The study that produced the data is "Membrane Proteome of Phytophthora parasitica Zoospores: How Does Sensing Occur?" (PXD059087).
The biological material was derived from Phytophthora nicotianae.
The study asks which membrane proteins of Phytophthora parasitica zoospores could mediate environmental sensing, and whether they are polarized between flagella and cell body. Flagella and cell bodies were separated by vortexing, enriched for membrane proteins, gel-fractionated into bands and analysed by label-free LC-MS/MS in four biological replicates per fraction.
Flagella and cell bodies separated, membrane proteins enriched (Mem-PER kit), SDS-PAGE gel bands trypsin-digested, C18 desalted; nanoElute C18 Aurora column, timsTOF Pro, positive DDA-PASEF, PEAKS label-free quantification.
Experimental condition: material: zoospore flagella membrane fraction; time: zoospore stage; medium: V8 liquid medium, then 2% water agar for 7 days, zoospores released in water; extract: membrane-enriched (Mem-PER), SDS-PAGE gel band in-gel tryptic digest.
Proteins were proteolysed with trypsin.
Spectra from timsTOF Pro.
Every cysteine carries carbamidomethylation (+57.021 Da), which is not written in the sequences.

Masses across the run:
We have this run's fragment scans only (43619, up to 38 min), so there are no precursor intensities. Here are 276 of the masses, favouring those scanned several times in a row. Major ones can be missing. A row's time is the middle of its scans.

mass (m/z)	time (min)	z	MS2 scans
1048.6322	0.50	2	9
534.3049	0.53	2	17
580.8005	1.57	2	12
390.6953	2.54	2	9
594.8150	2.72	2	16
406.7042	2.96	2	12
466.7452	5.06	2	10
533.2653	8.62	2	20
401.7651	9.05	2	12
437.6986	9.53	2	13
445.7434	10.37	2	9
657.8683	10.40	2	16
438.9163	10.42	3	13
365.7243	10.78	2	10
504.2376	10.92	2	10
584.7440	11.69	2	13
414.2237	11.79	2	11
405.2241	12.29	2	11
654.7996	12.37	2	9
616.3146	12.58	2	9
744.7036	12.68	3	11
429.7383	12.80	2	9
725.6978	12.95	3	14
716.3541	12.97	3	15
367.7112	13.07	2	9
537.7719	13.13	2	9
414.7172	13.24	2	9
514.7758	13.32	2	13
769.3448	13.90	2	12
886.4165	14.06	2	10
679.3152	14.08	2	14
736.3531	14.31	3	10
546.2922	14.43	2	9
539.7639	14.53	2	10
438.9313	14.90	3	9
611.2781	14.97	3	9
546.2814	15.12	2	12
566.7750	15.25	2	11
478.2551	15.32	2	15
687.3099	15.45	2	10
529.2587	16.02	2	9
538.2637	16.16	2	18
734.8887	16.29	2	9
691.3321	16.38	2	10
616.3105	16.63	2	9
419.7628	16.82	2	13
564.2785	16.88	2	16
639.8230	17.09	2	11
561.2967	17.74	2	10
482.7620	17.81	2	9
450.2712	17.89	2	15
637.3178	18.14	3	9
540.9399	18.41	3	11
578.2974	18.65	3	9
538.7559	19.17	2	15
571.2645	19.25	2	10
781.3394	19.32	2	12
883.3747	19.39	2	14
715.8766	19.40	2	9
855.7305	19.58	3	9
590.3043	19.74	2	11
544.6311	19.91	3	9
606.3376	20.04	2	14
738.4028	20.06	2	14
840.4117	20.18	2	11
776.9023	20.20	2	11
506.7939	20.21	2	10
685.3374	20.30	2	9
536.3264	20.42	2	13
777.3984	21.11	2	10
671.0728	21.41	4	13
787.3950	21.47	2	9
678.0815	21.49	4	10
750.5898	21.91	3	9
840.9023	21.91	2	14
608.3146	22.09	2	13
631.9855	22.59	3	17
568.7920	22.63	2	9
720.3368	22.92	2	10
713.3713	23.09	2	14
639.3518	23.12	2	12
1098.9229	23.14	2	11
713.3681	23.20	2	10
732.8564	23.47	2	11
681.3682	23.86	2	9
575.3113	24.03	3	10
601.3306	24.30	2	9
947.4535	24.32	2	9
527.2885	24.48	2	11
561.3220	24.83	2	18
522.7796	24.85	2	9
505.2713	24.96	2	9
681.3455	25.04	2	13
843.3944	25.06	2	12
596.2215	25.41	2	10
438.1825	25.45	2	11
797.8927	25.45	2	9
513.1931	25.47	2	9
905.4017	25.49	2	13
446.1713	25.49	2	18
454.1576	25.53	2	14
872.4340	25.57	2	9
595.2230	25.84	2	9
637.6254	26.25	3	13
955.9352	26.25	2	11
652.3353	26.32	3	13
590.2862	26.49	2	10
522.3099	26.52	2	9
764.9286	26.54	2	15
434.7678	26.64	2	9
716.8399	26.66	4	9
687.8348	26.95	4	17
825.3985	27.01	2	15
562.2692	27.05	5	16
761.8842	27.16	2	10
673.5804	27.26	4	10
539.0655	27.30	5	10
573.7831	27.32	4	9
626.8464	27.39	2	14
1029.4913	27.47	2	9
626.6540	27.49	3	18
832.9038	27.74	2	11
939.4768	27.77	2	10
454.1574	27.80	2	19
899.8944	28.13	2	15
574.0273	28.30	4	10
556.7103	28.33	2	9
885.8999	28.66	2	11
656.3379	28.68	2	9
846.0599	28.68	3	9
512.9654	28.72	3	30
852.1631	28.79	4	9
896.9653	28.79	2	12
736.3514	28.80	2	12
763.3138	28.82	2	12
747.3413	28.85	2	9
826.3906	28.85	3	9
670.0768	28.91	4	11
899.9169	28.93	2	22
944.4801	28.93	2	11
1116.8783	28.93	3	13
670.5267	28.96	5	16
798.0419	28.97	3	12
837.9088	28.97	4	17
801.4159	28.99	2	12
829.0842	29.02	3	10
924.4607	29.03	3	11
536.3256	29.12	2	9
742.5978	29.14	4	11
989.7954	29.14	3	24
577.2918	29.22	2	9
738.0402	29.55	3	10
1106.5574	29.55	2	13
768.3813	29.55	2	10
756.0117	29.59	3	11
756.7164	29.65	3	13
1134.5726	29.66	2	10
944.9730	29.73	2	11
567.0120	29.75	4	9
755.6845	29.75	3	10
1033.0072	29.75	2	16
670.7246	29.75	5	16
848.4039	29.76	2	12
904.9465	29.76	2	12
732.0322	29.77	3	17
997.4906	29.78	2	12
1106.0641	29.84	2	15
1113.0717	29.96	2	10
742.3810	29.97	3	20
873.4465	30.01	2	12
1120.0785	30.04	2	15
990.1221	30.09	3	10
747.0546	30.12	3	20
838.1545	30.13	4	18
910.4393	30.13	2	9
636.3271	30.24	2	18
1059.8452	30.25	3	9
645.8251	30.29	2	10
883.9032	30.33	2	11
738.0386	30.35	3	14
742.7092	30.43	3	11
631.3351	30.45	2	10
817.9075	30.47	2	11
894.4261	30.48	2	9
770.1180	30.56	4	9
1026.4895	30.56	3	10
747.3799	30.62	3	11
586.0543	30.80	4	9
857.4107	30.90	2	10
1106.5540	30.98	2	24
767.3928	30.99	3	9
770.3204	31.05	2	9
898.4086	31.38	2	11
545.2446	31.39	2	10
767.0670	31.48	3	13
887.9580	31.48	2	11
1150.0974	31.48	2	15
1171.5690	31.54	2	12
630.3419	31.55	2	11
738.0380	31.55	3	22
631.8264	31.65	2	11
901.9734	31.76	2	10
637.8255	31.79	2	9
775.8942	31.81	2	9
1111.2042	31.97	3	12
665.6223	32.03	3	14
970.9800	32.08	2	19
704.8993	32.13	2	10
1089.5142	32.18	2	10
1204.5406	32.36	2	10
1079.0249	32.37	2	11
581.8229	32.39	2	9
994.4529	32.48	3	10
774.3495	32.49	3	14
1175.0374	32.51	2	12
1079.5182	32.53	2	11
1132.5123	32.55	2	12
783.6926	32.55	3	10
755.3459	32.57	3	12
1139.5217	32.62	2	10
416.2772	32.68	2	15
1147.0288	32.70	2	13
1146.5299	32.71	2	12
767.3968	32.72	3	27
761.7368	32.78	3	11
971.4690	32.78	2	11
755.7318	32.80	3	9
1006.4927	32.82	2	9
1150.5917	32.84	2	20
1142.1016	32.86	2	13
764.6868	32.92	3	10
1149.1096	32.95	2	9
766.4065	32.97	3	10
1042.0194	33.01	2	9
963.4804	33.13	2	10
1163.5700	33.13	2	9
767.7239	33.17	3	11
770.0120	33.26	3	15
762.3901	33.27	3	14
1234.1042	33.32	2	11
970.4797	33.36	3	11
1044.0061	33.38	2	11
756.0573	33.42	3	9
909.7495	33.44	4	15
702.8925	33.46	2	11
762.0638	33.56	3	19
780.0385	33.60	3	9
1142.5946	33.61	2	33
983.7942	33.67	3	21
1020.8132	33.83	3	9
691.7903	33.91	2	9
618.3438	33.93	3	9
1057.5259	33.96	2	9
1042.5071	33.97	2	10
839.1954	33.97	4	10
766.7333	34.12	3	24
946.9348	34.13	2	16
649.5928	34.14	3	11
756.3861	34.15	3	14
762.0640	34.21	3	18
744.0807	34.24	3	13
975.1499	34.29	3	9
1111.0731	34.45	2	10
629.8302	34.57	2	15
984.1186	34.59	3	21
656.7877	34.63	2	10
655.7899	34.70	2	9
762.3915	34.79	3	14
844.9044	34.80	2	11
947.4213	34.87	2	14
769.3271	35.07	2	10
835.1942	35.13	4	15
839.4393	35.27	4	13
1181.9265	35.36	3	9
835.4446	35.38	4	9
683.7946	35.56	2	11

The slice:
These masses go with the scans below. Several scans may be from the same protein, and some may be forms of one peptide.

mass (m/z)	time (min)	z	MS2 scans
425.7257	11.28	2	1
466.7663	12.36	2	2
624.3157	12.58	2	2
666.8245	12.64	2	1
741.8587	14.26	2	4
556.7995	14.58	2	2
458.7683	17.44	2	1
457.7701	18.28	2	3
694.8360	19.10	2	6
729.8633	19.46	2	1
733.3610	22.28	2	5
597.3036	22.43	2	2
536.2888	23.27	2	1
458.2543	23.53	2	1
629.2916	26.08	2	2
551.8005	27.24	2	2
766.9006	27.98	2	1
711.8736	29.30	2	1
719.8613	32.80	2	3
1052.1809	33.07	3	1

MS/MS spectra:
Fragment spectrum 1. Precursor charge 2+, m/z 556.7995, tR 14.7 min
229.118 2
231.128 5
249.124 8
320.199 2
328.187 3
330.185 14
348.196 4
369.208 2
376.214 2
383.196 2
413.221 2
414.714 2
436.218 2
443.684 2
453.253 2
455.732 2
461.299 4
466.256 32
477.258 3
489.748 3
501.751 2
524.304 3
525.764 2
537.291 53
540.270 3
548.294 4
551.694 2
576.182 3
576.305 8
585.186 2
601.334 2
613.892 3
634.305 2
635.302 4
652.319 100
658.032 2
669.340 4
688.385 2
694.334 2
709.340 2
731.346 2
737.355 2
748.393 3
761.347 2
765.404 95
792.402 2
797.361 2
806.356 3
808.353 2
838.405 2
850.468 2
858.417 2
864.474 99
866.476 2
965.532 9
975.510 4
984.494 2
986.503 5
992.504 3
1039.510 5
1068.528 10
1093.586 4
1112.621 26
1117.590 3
Match: FTVIDAPGHR
Match confidence: 99%
Source protein: Elongation factor 1-alpha (Tef1, A0A0W8CIL7)
Peak labels:
mz,ion
466.256,y4
537.291,y5
652.319,y6
765.404,y7
864.474,y8
249.124,b2
348.196,b3
576.305,b5
634.305,y6-H2O
330.185,b3-H2O
320.199,a3
229.118,ID internal
328.187,VID internal

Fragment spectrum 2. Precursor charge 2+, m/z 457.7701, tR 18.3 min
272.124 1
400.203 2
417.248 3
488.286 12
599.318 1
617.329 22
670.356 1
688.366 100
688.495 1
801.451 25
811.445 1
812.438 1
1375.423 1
Match: LLAEAIER
Match confidence: 99%
Source protein: Phospholipid-transporting ATPase (L916_05964, W2JAQ1)
Peak labels:
mz,ion
417.248,y3
488.286,y4
617.329,y5
688.366,y6
801.451,y7
599.318,y5-H2O
670.356,y6-H2O
272.124,AEA internal

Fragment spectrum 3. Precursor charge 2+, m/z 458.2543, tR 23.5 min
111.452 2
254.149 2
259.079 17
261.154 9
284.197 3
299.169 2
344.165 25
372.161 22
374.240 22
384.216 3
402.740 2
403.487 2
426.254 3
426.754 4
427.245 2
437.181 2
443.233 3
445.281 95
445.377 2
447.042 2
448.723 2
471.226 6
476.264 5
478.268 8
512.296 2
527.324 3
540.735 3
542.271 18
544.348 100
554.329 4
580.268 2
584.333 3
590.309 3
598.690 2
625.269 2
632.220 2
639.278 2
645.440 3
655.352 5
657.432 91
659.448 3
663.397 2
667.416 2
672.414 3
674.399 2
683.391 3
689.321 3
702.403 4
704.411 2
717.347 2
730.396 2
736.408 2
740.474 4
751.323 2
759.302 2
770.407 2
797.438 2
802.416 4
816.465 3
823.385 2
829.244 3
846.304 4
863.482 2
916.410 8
Match: (pyro)-QM(ox)IVAINK
Match confidence: 99%
Source protein: Elongation factor 1-alpha (Tef1, A0A0W8CIL7)
Peak labels:
mz,ion
261.154,y2
374.240,y3
445.281,y4
544.348,y5
657.432,y6
402.740,y7^2
259.079,b2
372.161,b3
471.226,b4
542.271,b5
655.352,b6
527.324,y5-NH3
740.474,y7-CH4SO
478.268,b5-CH4SO
344.165,a3
443.233,a4
426.254,precursor-CH4SO^2
284.197,IVA internal

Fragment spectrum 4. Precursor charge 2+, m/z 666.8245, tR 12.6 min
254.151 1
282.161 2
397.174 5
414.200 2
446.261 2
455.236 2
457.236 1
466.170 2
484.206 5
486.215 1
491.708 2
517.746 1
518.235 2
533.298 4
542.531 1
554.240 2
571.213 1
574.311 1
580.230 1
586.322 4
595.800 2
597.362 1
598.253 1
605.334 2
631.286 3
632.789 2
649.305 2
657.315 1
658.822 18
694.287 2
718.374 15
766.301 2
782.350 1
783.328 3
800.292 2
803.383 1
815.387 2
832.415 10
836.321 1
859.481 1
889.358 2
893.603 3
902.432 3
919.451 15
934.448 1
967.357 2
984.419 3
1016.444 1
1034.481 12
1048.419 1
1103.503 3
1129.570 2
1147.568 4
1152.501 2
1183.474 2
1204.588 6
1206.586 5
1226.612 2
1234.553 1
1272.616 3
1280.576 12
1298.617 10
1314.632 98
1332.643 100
Match: QGLDSNNASDLAK
Match confidence: 99%
Source protein: Calcium-transporting ATPase (AM587_10009303, W2JB51)
Peak labels:
mz,ion
446.261,y4
533.298,y5
718.374,y7
832.415,y8
919.451,y9
1034.481,y10
517.746,y10^2
1147.568,y11
1204.588,y12
414.200,b4
586.322,y6-H2O
815.387,y8-NH3
902.432,y9-NH3
1129.570,y11-H2O
397.174,b4-NH3
484.206,b5-NH3
598.253,b6-NH3
782.350,b8-H2O
783.328,b8-NH3
984.419,b10-H2O
1332.643,precursor

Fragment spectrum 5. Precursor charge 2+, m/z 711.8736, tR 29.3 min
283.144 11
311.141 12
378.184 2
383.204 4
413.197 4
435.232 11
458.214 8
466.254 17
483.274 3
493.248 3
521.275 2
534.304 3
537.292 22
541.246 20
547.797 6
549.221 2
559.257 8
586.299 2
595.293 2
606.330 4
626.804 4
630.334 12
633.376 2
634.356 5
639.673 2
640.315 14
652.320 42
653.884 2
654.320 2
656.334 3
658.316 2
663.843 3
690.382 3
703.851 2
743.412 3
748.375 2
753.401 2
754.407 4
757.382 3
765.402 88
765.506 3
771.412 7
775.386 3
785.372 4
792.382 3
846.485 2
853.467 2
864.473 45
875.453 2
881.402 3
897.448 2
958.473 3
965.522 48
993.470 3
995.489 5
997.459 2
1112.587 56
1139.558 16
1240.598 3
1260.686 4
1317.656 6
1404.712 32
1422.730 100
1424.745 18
Relative to scan 1, the neutral mass is about 310.15 Da heavier. The peaks in common include scan 1's y4, y5, y6, y7 and y8.
Match: YFFTVIDAPGHR
Match confidence: 90%
Source protein: Elongation factor 1-alpha (Tef1, A0A0W8CIL7)
Peak labels:
mz,ion
466.254,y4
537.292,y5
652.320,y6
765.402,y7
383.204,y7^2
864.473,y8
965.522,y9
1112.587,y10
630.334,y11^2
311.141,b2
458.214,b3
559.257,b4
771.412,b6
748.375,y7-NH3
547.797,y10-H2O^2
541.246,b4-H2O
640.315,b5-H2O
753.401,b6-H2O
283.144,a2
743.412,a6
1422.730,precursor

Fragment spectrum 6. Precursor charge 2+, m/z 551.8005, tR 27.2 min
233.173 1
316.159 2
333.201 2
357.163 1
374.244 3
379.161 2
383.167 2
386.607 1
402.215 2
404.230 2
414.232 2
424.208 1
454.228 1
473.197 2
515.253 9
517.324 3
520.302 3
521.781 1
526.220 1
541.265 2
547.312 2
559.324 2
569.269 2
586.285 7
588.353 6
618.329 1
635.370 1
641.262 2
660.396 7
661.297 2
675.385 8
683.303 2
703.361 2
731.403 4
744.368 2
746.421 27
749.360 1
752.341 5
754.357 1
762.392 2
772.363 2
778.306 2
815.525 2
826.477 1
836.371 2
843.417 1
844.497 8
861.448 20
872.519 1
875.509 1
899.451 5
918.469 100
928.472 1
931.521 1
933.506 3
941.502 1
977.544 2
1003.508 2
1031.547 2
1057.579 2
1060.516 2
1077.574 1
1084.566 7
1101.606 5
Match: ALGDASALAWK
Match confidence: 99%
Source protein: ALA-interacting subunit (L917_11693, W2KXQ4)
Peak labels:
mz,ion
404.230,y3
588.353,y5
675.385,y6
746.421,y7
861.448,y8
918.469,y9
1031.547,y10
586.285,b7

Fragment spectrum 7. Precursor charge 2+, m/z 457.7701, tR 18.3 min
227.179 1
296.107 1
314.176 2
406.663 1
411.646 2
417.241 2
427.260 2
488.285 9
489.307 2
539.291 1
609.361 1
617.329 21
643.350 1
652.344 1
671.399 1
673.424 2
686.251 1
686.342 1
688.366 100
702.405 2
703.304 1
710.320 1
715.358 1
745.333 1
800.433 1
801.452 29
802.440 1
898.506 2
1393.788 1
Same precursor as scan 2 and at about the same time. The peaks in common include that scan's y4, y5, y6 and y7.
Match: LLAEAIER
Match confidence: 99%
Source protein: Phospholipid-transporting ATPase (L916_05964, W2JAQ1)
Peak labels:
mz,ion
488.285,y4
617.329,y5
688.366,y6
801.452,y7
227.179,b2
427.260,b4

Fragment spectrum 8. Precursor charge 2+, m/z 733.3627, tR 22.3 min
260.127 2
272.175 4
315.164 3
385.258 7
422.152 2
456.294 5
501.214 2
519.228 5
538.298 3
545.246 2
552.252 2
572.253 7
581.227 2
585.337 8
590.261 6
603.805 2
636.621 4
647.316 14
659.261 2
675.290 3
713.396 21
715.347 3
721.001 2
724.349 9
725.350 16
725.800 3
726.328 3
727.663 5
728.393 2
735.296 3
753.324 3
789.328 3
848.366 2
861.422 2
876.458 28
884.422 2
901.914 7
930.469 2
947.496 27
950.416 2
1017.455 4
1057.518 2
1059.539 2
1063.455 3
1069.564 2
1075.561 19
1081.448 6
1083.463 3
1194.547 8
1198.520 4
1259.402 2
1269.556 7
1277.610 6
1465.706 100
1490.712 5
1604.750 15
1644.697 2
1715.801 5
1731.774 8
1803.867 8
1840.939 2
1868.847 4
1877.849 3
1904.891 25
Match: TASMQAYQEALPR
Match confidence: 99%
Source protein: Sodium/potassium-transporting ATPase subunit alpha (AM587_10008279, A0A0W8DFY4)
Peak labels:
mz,ion
272.175,y2
385.258,y3
456.294,y4
585.337,y5
713.396,y6
876.458,y7
947.496,y8
1075.561,y9
603.805,y10^2
647.316,y11^2
260.127,b3
519.228,b5
590.261,b6
753.324,b7
1081.448,b10
1194.547,b11
930.469,y8-NH3
501.214,b5-H2O
572.253,b6-H2O
1063.455,b10-H2O
724.349,precursor-H2O^2
1465.706,precursor

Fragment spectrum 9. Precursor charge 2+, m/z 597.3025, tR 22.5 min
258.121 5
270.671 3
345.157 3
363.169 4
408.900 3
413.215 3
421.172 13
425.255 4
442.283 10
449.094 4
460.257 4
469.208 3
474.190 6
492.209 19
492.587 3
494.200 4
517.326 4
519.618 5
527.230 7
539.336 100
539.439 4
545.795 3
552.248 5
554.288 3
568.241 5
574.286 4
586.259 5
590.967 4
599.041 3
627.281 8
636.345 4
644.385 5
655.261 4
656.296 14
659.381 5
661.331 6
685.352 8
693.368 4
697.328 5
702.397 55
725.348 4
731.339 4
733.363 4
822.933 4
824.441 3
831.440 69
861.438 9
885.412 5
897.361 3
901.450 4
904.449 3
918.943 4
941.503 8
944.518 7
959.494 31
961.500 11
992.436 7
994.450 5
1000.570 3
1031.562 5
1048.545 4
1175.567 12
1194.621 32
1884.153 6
Match: SFQEYPPLGR
Match confidence: 99%
Source protein: Elongation factor 1-alpha (Tef1, A0A0W8CIL7)
Peak labels:
mz,ion
442.283,y4
539.336,y5
702.397,y6
831.440,y7
959.494,y8
363.169,b3
492.209,b4
655.261,b5
425.255,y4-NH3
941.503,y8-H2O
345.157,b3-H2O
474.190,b4-H2O
627.281,a5
421.172,QEY internal
568.241,FQEY internal

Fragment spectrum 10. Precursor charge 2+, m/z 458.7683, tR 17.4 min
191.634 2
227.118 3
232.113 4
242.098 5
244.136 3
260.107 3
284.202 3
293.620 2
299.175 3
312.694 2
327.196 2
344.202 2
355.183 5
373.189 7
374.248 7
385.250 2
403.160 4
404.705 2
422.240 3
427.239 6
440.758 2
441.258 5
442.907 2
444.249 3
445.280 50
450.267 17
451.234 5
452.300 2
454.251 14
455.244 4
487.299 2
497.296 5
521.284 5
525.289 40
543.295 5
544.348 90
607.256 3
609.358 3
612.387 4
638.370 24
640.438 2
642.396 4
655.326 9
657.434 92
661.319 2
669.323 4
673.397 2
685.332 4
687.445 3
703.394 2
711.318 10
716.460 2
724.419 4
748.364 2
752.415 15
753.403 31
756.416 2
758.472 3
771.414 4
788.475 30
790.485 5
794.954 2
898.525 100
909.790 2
Compared with scan 3, this peptide measures about 1.03 Da heavier. The peaks in common include that scan's y4, y5 and y6. Shifted by that mass: scan 3's b2 to 260.107, b3 to 373.189, b5 to 543.295.
Match: QMIVAINK
Match confidence: 99%
Source protein: Elongation factor 1-alpha (Tef1, A0A0W8CIL7)
Peak labels:
mz,ion
445.280,y4
544.348,y5
657.434,y6
788.475,y7
260.107,b2
373.189,b3
543.295,b5
242.098,b2-H2O
355.183,b3-H2O
454.251,b4-H2O
525.289,b5-H2O
638.370,b6-H2O
752.415,b7-H2O
753.403,b7-NH3
232.113,a2
299.175,AIN internal
344.202,MIV internal

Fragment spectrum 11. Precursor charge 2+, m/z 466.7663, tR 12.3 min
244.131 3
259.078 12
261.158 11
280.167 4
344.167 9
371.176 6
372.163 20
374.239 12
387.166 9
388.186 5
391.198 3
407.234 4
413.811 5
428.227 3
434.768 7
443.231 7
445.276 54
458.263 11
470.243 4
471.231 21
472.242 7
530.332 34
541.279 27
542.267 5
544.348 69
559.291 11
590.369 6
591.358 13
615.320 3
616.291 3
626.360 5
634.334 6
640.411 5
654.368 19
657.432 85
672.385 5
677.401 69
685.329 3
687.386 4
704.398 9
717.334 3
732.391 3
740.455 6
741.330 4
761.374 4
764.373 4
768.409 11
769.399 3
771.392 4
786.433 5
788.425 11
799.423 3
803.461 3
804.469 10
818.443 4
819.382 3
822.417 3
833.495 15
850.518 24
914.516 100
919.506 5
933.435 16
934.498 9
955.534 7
Compared with scan 10, the neutral mass is about 16.00 Da heavier. Shared peaks include that scan's y4, y5 and y6. Shifted by that mass: scan 10's b5 to 559.291, y7 to 804.469.
Match: QM(ox)IVAINK
Match confidence: 99%
Source protein: Elongation factor 1-alpha (Tef1, A0A0W8CIL7)
Peak labels:
mz,ion
261.158,y2
374.239,y3
445.276,y4
544.348,y5
657.432,y6
804.469,y7
559.291,b5
672.385,b6
786.433,b7
244.131,y2-NH3
640.411,y6-NH3
259.078,b2-NH3
371.176,b3-H2O
372.163,b3-NH3
470.243,b4-H2O
471.231,b4-NH3
541.279,b5-H2O
542.267,b5-NH3
654.368,b6-H2O
768.409,b7-H2O
769.399,b7-NH3
434.768,precursor-CH4SO^2

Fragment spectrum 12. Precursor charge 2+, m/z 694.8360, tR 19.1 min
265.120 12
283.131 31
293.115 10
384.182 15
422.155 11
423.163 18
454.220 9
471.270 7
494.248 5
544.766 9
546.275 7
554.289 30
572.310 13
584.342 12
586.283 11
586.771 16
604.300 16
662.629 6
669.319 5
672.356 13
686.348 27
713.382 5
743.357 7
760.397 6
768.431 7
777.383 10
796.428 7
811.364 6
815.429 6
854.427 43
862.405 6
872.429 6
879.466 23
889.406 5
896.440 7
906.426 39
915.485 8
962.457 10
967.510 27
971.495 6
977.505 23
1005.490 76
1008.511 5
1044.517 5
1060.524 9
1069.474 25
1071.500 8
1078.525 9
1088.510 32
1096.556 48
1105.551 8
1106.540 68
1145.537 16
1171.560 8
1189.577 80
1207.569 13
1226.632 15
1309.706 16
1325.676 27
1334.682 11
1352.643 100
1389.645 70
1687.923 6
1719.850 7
Match: YEEIKNEVTTY
Match confidence: 99%
Source protein: Elongation factor 1-alpha (Tef1, A0A0W8CIL7)
Peak labels:
mz,ion
283.131,y2
384.182,y3
854.427,y7
967.510,y8
1096.556,y9
293.115,b2
422.155,b3
777.383,b6
906.426,b7
1005.490,b8
1106.540,b9
1207.569,b10
604.300,b10^2
1078.525,y9-H2O
889.406,b7-NH3
494.248,b8-H2O^2
1088.510,b9-H2O
544.766,b9-H2O^2
1189.577,b10-H2O
265.120,a2

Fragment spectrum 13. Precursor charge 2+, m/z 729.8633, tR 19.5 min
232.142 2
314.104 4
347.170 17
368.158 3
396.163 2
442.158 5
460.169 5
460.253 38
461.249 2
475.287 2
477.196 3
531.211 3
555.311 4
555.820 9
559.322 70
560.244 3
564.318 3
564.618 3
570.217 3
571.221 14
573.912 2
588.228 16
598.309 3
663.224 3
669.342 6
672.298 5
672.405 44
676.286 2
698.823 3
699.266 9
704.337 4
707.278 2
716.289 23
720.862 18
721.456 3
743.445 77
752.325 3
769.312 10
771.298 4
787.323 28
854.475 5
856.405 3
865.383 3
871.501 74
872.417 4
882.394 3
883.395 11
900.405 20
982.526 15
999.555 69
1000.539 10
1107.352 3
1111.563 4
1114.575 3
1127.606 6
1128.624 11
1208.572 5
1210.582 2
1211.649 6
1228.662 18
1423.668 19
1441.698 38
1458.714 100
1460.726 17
Match: DDTQQQAIVIDGR
Match confidence: 99%
Source protein: Phospholipid-transporting ATPase (L916_05964, W2JAQ1)
Peak labels:
mz,ion
232.142,y2
347.170,y3
460.253,y4
559.322,y5
672.405,y6
743.445,y7
871.501,y8
999.555,y9
1127.606,y10
564.318,y10^2
1228.662,y11
460.169,b4
588.228,b5
716.289,b6
787.323,b7
900.405,b8
854.475,y8-NH3
982.526,y9-NH3
555.311,y10-H2O^2
1211.649,y11-NH3
314.104,b3-H2O
442.158,b4-H2O
570.217,b5-H2O
699.266,b6-NH3
769.312,b7-H2O
882.394,b8-H2O
883.395,b8-NH3
872.417,a8
720.862,precursor-H2O^2
1458.714,precursor

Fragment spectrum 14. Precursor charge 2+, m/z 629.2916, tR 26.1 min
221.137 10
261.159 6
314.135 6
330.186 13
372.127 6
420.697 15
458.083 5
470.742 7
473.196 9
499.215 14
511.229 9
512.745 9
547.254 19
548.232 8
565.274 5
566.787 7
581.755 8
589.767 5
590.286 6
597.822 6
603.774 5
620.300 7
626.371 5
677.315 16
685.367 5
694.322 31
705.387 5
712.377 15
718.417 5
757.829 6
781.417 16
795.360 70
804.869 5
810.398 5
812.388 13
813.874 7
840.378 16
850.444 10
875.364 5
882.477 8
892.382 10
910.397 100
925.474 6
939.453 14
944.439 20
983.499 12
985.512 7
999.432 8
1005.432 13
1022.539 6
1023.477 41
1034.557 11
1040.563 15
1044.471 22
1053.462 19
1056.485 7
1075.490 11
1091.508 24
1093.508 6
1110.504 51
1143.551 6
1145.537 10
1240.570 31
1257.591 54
Match: FSIDTFGNDNK
Match confidence: 99%
Source protein: Calcium-transporting ATPase (AM587_10009303, W2JB51)
Peak labels:
mz,ion
261.159,y2
547.254,y5
694.322,y6
795.360,y7
910.397,y8
1023.477,y9
1110.504,y10
473.196,y4-NH3
892.382,y8-H2O
1093.508,y10-NH3
330.186,b3-H2O
620.300,precursor-H2O^2
1257.591,precursor

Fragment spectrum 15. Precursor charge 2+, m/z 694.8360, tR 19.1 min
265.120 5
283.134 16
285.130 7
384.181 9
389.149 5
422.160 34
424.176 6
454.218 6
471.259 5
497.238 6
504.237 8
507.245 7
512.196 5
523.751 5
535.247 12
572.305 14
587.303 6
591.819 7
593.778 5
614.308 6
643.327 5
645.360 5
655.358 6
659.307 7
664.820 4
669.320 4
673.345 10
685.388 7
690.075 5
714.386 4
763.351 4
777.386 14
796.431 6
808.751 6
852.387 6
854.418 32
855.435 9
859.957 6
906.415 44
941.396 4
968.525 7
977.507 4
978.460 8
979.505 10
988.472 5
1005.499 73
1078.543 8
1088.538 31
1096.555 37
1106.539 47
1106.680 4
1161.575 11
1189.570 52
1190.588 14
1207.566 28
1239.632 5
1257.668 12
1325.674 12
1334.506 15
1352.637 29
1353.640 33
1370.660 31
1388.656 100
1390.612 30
The same precursor as scan 12 and at about the same time. Shared peaks include that scan's b7, b8, b9, b10, y2, y3, y7 and y9.
Match: YEEIKNEVTTY
Match confidence: 99%
Source protein: Elongation factor 1-alpha (Tef1, A0A0W8CIL7)
Peak labels:
mz,ion
283.134,y2
384.181,y3
854.418,y7
1096.555,y9
422.160,b3
535.247,b4
777.386,b6
906.415,b7
1005.499,b8
1106.539,b9
1207.566,b10
1078.543,y9-H2O
988.472,b8-NH3
1088.538,b9-H2O
1189.570,b10-H2O
1190.588,b10-NH3
265.120,a2
977.507,a8
471.259,KNEV internal

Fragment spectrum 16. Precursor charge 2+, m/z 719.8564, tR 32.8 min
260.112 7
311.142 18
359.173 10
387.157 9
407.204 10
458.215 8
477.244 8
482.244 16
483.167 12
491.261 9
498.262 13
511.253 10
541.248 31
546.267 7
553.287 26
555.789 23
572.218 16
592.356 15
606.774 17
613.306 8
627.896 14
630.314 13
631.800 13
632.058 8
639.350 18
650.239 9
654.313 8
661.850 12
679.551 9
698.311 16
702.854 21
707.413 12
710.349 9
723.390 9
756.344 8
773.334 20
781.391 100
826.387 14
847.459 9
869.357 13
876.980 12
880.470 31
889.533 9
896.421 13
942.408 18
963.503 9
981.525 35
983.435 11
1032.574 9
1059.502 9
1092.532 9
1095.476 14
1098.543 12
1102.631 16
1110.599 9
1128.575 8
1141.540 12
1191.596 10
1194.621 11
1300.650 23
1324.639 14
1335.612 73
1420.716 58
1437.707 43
Relative to scan 5, the neutral mass is about 15.97 Da heavier. The peaks in common include that scan's b2 and b3. Shifted by that mass: scan 5's y10 to 1128.575.
Match: YFFTVIDAP(ox)GHR
Match confidence: 65%
Other contenders: YFFTVIDAPGH(ox)R (confidence 5%)
These differ only in where the modification sits.
Source protein: Elongation factor 1-alpha (Tef1, A0A0W8CIL7), if the peptide is right
Peak labels (best match):
mz,ion
482.244,y4
553.287,y5
781.391,y7
880.470,y8
981.525,y9
491.261,y9^2
1128.575,y10
311.142,b2
458.215,b3
963.503,y9-H2O
555.789,y10-H2O^2
541.248,b4-H2O

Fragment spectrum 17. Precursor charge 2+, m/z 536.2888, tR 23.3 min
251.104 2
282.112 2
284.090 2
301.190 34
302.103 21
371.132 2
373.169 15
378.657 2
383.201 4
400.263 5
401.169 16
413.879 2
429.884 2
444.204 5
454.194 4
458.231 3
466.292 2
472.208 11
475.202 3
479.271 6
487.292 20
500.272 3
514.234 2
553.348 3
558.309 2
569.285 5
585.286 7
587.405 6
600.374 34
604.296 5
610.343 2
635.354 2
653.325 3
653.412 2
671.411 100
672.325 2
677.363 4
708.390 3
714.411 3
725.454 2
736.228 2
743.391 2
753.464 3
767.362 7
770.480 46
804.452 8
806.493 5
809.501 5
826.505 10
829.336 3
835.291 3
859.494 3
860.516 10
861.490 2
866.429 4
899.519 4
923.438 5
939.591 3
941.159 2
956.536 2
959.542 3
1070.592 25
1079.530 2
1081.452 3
Match: N(deam)GEVAISVPGK
Match confidence: 98%
Source protein: Phospholipid-transporting ATPase (L916_05964, W2JAQ1)
Peak labels:
mz,ion
301.190,y3
400.263,y4
487.292,y5
600.374,y6
671.411,y7
770.480,y8
899.519,y9
956.536,y10
302.103,b3
401.169,b4
472.208,b5
585.286,b6
672.325,b7
653.412,y7-H2O
753.464,y8-NH3
284.090,b3-H2O
454.194,b5-H2O

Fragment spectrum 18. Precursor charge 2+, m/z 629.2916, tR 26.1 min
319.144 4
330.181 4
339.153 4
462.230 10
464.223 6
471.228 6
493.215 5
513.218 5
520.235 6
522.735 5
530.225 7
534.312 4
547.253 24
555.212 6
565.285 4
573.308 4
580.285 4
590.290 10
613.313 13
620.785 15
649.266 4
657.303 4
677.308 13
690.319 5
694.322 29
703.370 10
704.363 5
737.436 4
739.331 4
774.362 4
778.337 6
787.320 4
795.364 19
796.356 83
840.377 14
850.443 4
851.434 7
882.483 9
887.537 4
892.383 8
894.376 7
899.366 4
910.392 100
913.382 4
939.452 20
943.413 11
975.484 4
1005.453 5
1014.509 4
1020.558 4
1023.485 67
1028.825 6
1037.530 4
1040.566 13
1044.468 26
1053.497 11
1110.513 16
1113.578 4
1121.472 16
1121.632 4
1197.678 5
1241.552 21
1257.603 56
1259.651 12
Same precursor as scan 14 and at about the same time. Recurring here: that scan's y5, y6, y7, y8, y9 and y10.
Match: FSIDTFGNDNK
Match confidence: 99%
Source protein: Calcium-transporting ATPase (AM587_10009303, W2JB51)
Peak labels:
mz,ion
547.253,y5
694.322,y6
795.364,y7
910.392,y8
1023.485,y9
1110.513,y10
530.225,y5-NH3
339.153,y6-NH3^2
778.337,y7-NH3
892.383,y8-H2O
1005.453,y9-H2O
330.181,b3-H2O
620.785,precursor-NH3^2
319.144,FGN internal

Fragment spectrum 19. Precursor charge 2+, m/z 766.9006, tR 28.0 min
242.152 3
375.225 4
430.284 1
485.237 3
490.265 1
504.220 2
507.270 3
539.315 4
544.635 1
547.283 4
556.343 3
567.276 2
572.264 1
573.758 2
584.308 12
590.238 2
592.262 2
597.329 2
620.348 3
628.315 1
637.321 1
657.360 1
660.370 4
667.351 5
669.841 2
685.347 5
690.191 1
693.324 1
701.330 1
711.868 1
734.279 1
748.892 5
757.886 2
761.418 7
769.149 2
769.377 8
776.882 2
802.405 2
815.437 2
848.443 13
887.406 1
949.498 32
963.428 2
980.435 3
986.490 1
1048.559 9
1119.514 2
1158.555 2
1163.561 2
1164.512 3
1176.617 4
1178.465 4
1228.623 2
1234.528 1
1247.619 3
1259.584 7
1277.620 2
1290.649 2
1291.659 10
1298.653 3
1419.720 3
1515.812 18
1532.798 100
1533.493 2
Match: LQDQVTSTLGDLSR
Match confidence: 99%
Source protein: Phospholipid-transporting ATPase (L916_05964, W2JAQ1)
Peak labels:
mz,ion
490.265,y4
547.283,y5
660.370,y6
761.418,y7
848.443,y8
949.498,y9
1048.559,y10
1176.617,y11
1291.659,y12
1419.720,y13
242.152,b2
485.237,b4
584.308,b5
685.347,b6
1158.555,b11
637.321,y12-H2O^2
567.276,b5-NH3
667.351,b6-H2O
657.360,a6
757.886,precursor-H2O^2
1532.798,precursor

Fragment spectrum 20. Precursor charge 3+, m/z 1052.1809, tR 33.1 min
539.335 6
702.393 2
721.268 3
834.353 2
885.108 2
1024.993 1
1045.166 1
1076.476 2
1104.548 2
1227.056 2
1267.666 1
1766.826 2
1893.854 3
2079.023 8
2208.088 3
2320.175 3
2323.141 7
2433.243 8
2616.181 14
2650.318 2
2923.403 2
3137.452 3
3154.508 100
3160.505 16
Against scan 9, this peptide measures about 1960.93 Da heavier. The peaks in common include scan 9's y5 and y6. Shifted by that mass: that scan's b5 to 2616.181 (b23 here).
Match: SGDACMVILEPSKPM(ox)TVESFQEYPPLGR
Match confidence: 90%
Source protein: Elongation factor 1-alpha (Tef1, A0A0W8CIL7)
Peak labels:
mz,ion
539.335,y5
702.393,y6
1766.826,y15
2079.023,y18
2208.088,y19
1104.548,y19^2
721.268,b7
834.353,b8
1076.476,b10
1024.993,b19^2
1227.056,b22^2
2616.181,b23
2923.403,b26
3154.508,precursor

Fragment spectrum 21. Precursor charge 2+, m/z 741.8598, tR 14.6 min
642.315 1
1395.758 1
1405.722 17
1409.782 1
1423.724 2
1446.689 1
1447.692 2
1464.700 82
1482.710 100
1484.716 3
Match: not identified

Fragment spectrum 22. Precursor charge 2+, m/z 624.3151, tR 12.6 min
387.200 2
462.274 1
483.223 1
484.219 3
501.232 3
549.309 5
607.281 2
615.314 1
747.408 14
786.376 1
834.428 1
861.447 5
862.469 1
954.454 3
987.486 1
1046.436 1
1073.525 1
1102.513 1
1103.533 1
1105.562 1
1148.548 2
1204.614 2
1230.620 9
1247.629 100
Match: (ac)-TDKNPTSPAFK
Match confidence: 99%
Source protein: Mitochondrial Carrier (MC) Family (AM588_10005645, A0A0W8DF13)
Peak labels:
mz,ion
462.274,y4
549.309,y5
747.408,y7
861.447,y8
501.232,b4
786.376,b7
954.454,b9
483.223,b4-H2O
615.314,precursor-H2O^2
1247.629,precursor

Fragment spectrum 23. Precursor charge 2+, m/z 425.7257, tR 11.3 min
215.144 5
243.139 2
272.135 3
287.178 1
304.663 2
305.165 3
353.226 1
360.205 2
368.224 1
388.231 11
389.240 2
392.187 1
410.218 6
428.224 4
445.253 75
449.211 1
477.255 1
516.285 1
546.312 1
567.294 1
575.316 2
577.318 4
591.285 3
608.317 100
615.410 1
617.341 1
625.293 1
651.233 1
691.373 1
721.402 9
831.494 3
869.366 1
Match: ELYGVNR
Match confidence: 99%
Source protein: Sodium/potassium-transporting ATPase subunit alpha (AM587_10008279, A0A0W8DFY4)
Peak labels:
mz,ion
388.231,y3
445.253,y4
608.317,y5
304.663,y5^2
721.402,y6
272.135,y2-NH3
428.224,y4-NH3
591.285,y5-NH3

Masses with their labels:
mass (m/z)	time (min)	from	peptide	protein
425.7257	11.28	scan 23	ELYGVNR	Sodium/potassium-transporting ATPase subunit alpha (A0A0W8DFY4)
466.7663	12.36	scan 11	QM(ox)IVAINK	Tef1
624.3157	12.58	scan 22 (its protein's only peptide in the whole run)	(ac)-TDKNPTSPAFK	Mitochondrial Carrier (MC) Family (A0A0W8DF13) (rests on one peptide)
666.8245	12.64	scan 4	QGLDSNNASDLAK	Calcium-transporting ATPase (W2JB51)
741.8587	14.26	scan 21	unlabelled	-
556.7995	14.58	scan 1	FTVIDAPGHR	Tef1
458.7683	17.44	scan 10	QMIVAINK	Tef1
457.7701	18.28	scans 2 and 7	LLAEAIER	Phospholipid-transporting ATPase (W2JAQ1)
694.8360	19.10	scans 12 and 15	YEEIKNEVTTY	Tef1
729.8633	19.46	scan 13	DDTQQQAIVIDGR	Phospholipid-transporting ATPase (W2JAQ1)
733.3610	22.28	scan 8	TASMQAYQEALPR	Sodium/potassium-transporting ATPase subunit alpha (A0A0W8DFY4)
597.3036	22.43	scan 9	SFQEYPPLGR	Tef1
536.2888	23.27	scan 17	N(deam)GEVAISVPGK	Phospholipid-transporting ATPase (W2JAQ1)
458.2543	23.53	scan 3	(pyro)-QM(ox)IVAINK	Tef1
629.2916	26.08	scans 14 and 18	FSIDTFGNDNK	Calcium-transporting ATPase (W2JB51)
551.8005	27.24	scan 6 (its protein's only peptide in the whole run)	ALGDASALAWK	ALA-interacting subunit (W2KXQ4) (rests on one peptide)
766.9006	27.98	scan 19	LQDQVTSTLGDLSR	Phospholipid-transporting ATPase (W2JAQ1)
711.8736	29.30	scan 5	YFFTVIDAPGHR	Tef1
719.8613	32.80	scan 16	YFFTVIDAP(ox)GHR (uncertain)	Tef1, if the peptide is right
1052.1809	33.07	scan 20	SGDACMVILEPSKPM(ox)TVESFQEYPPLGR	Tef1

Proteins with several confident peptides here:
- Scans 1, 3, 5, 9, 10, 11, 12, 15 and 20: 6 peptides of Elongation factor 1-alpha (Tef1, A0A0W8CIL7). These scans cover residues 85-96, 147-154, 167-177 and 384-411 of its 443 residues. Scan 16 may belong here too.
- Scans 2, 7, 13, 17 and 19: 4 peptides of Phospholipid-transporting ATPase (L916_05964, W2JAQ1). These scans cover residues 646-656, 793-806, 876-888 and 1484-1491 of its 1516 residues.
- Scans 4, 14 and 18: 2 peptides of Calcium-transporting ATPase (AM587_10009303, W2JB51). These scans cover residues 45-57 and 338-348 of its 1067 residues.
- Scans 8 and 23: 2 peptides of Sodium/potassium-transporting ATPase subunit alpha (AM587_10008279, A0A0W8DFY4). These scans cover residues 207-213 and 234-246 of its 403 residues.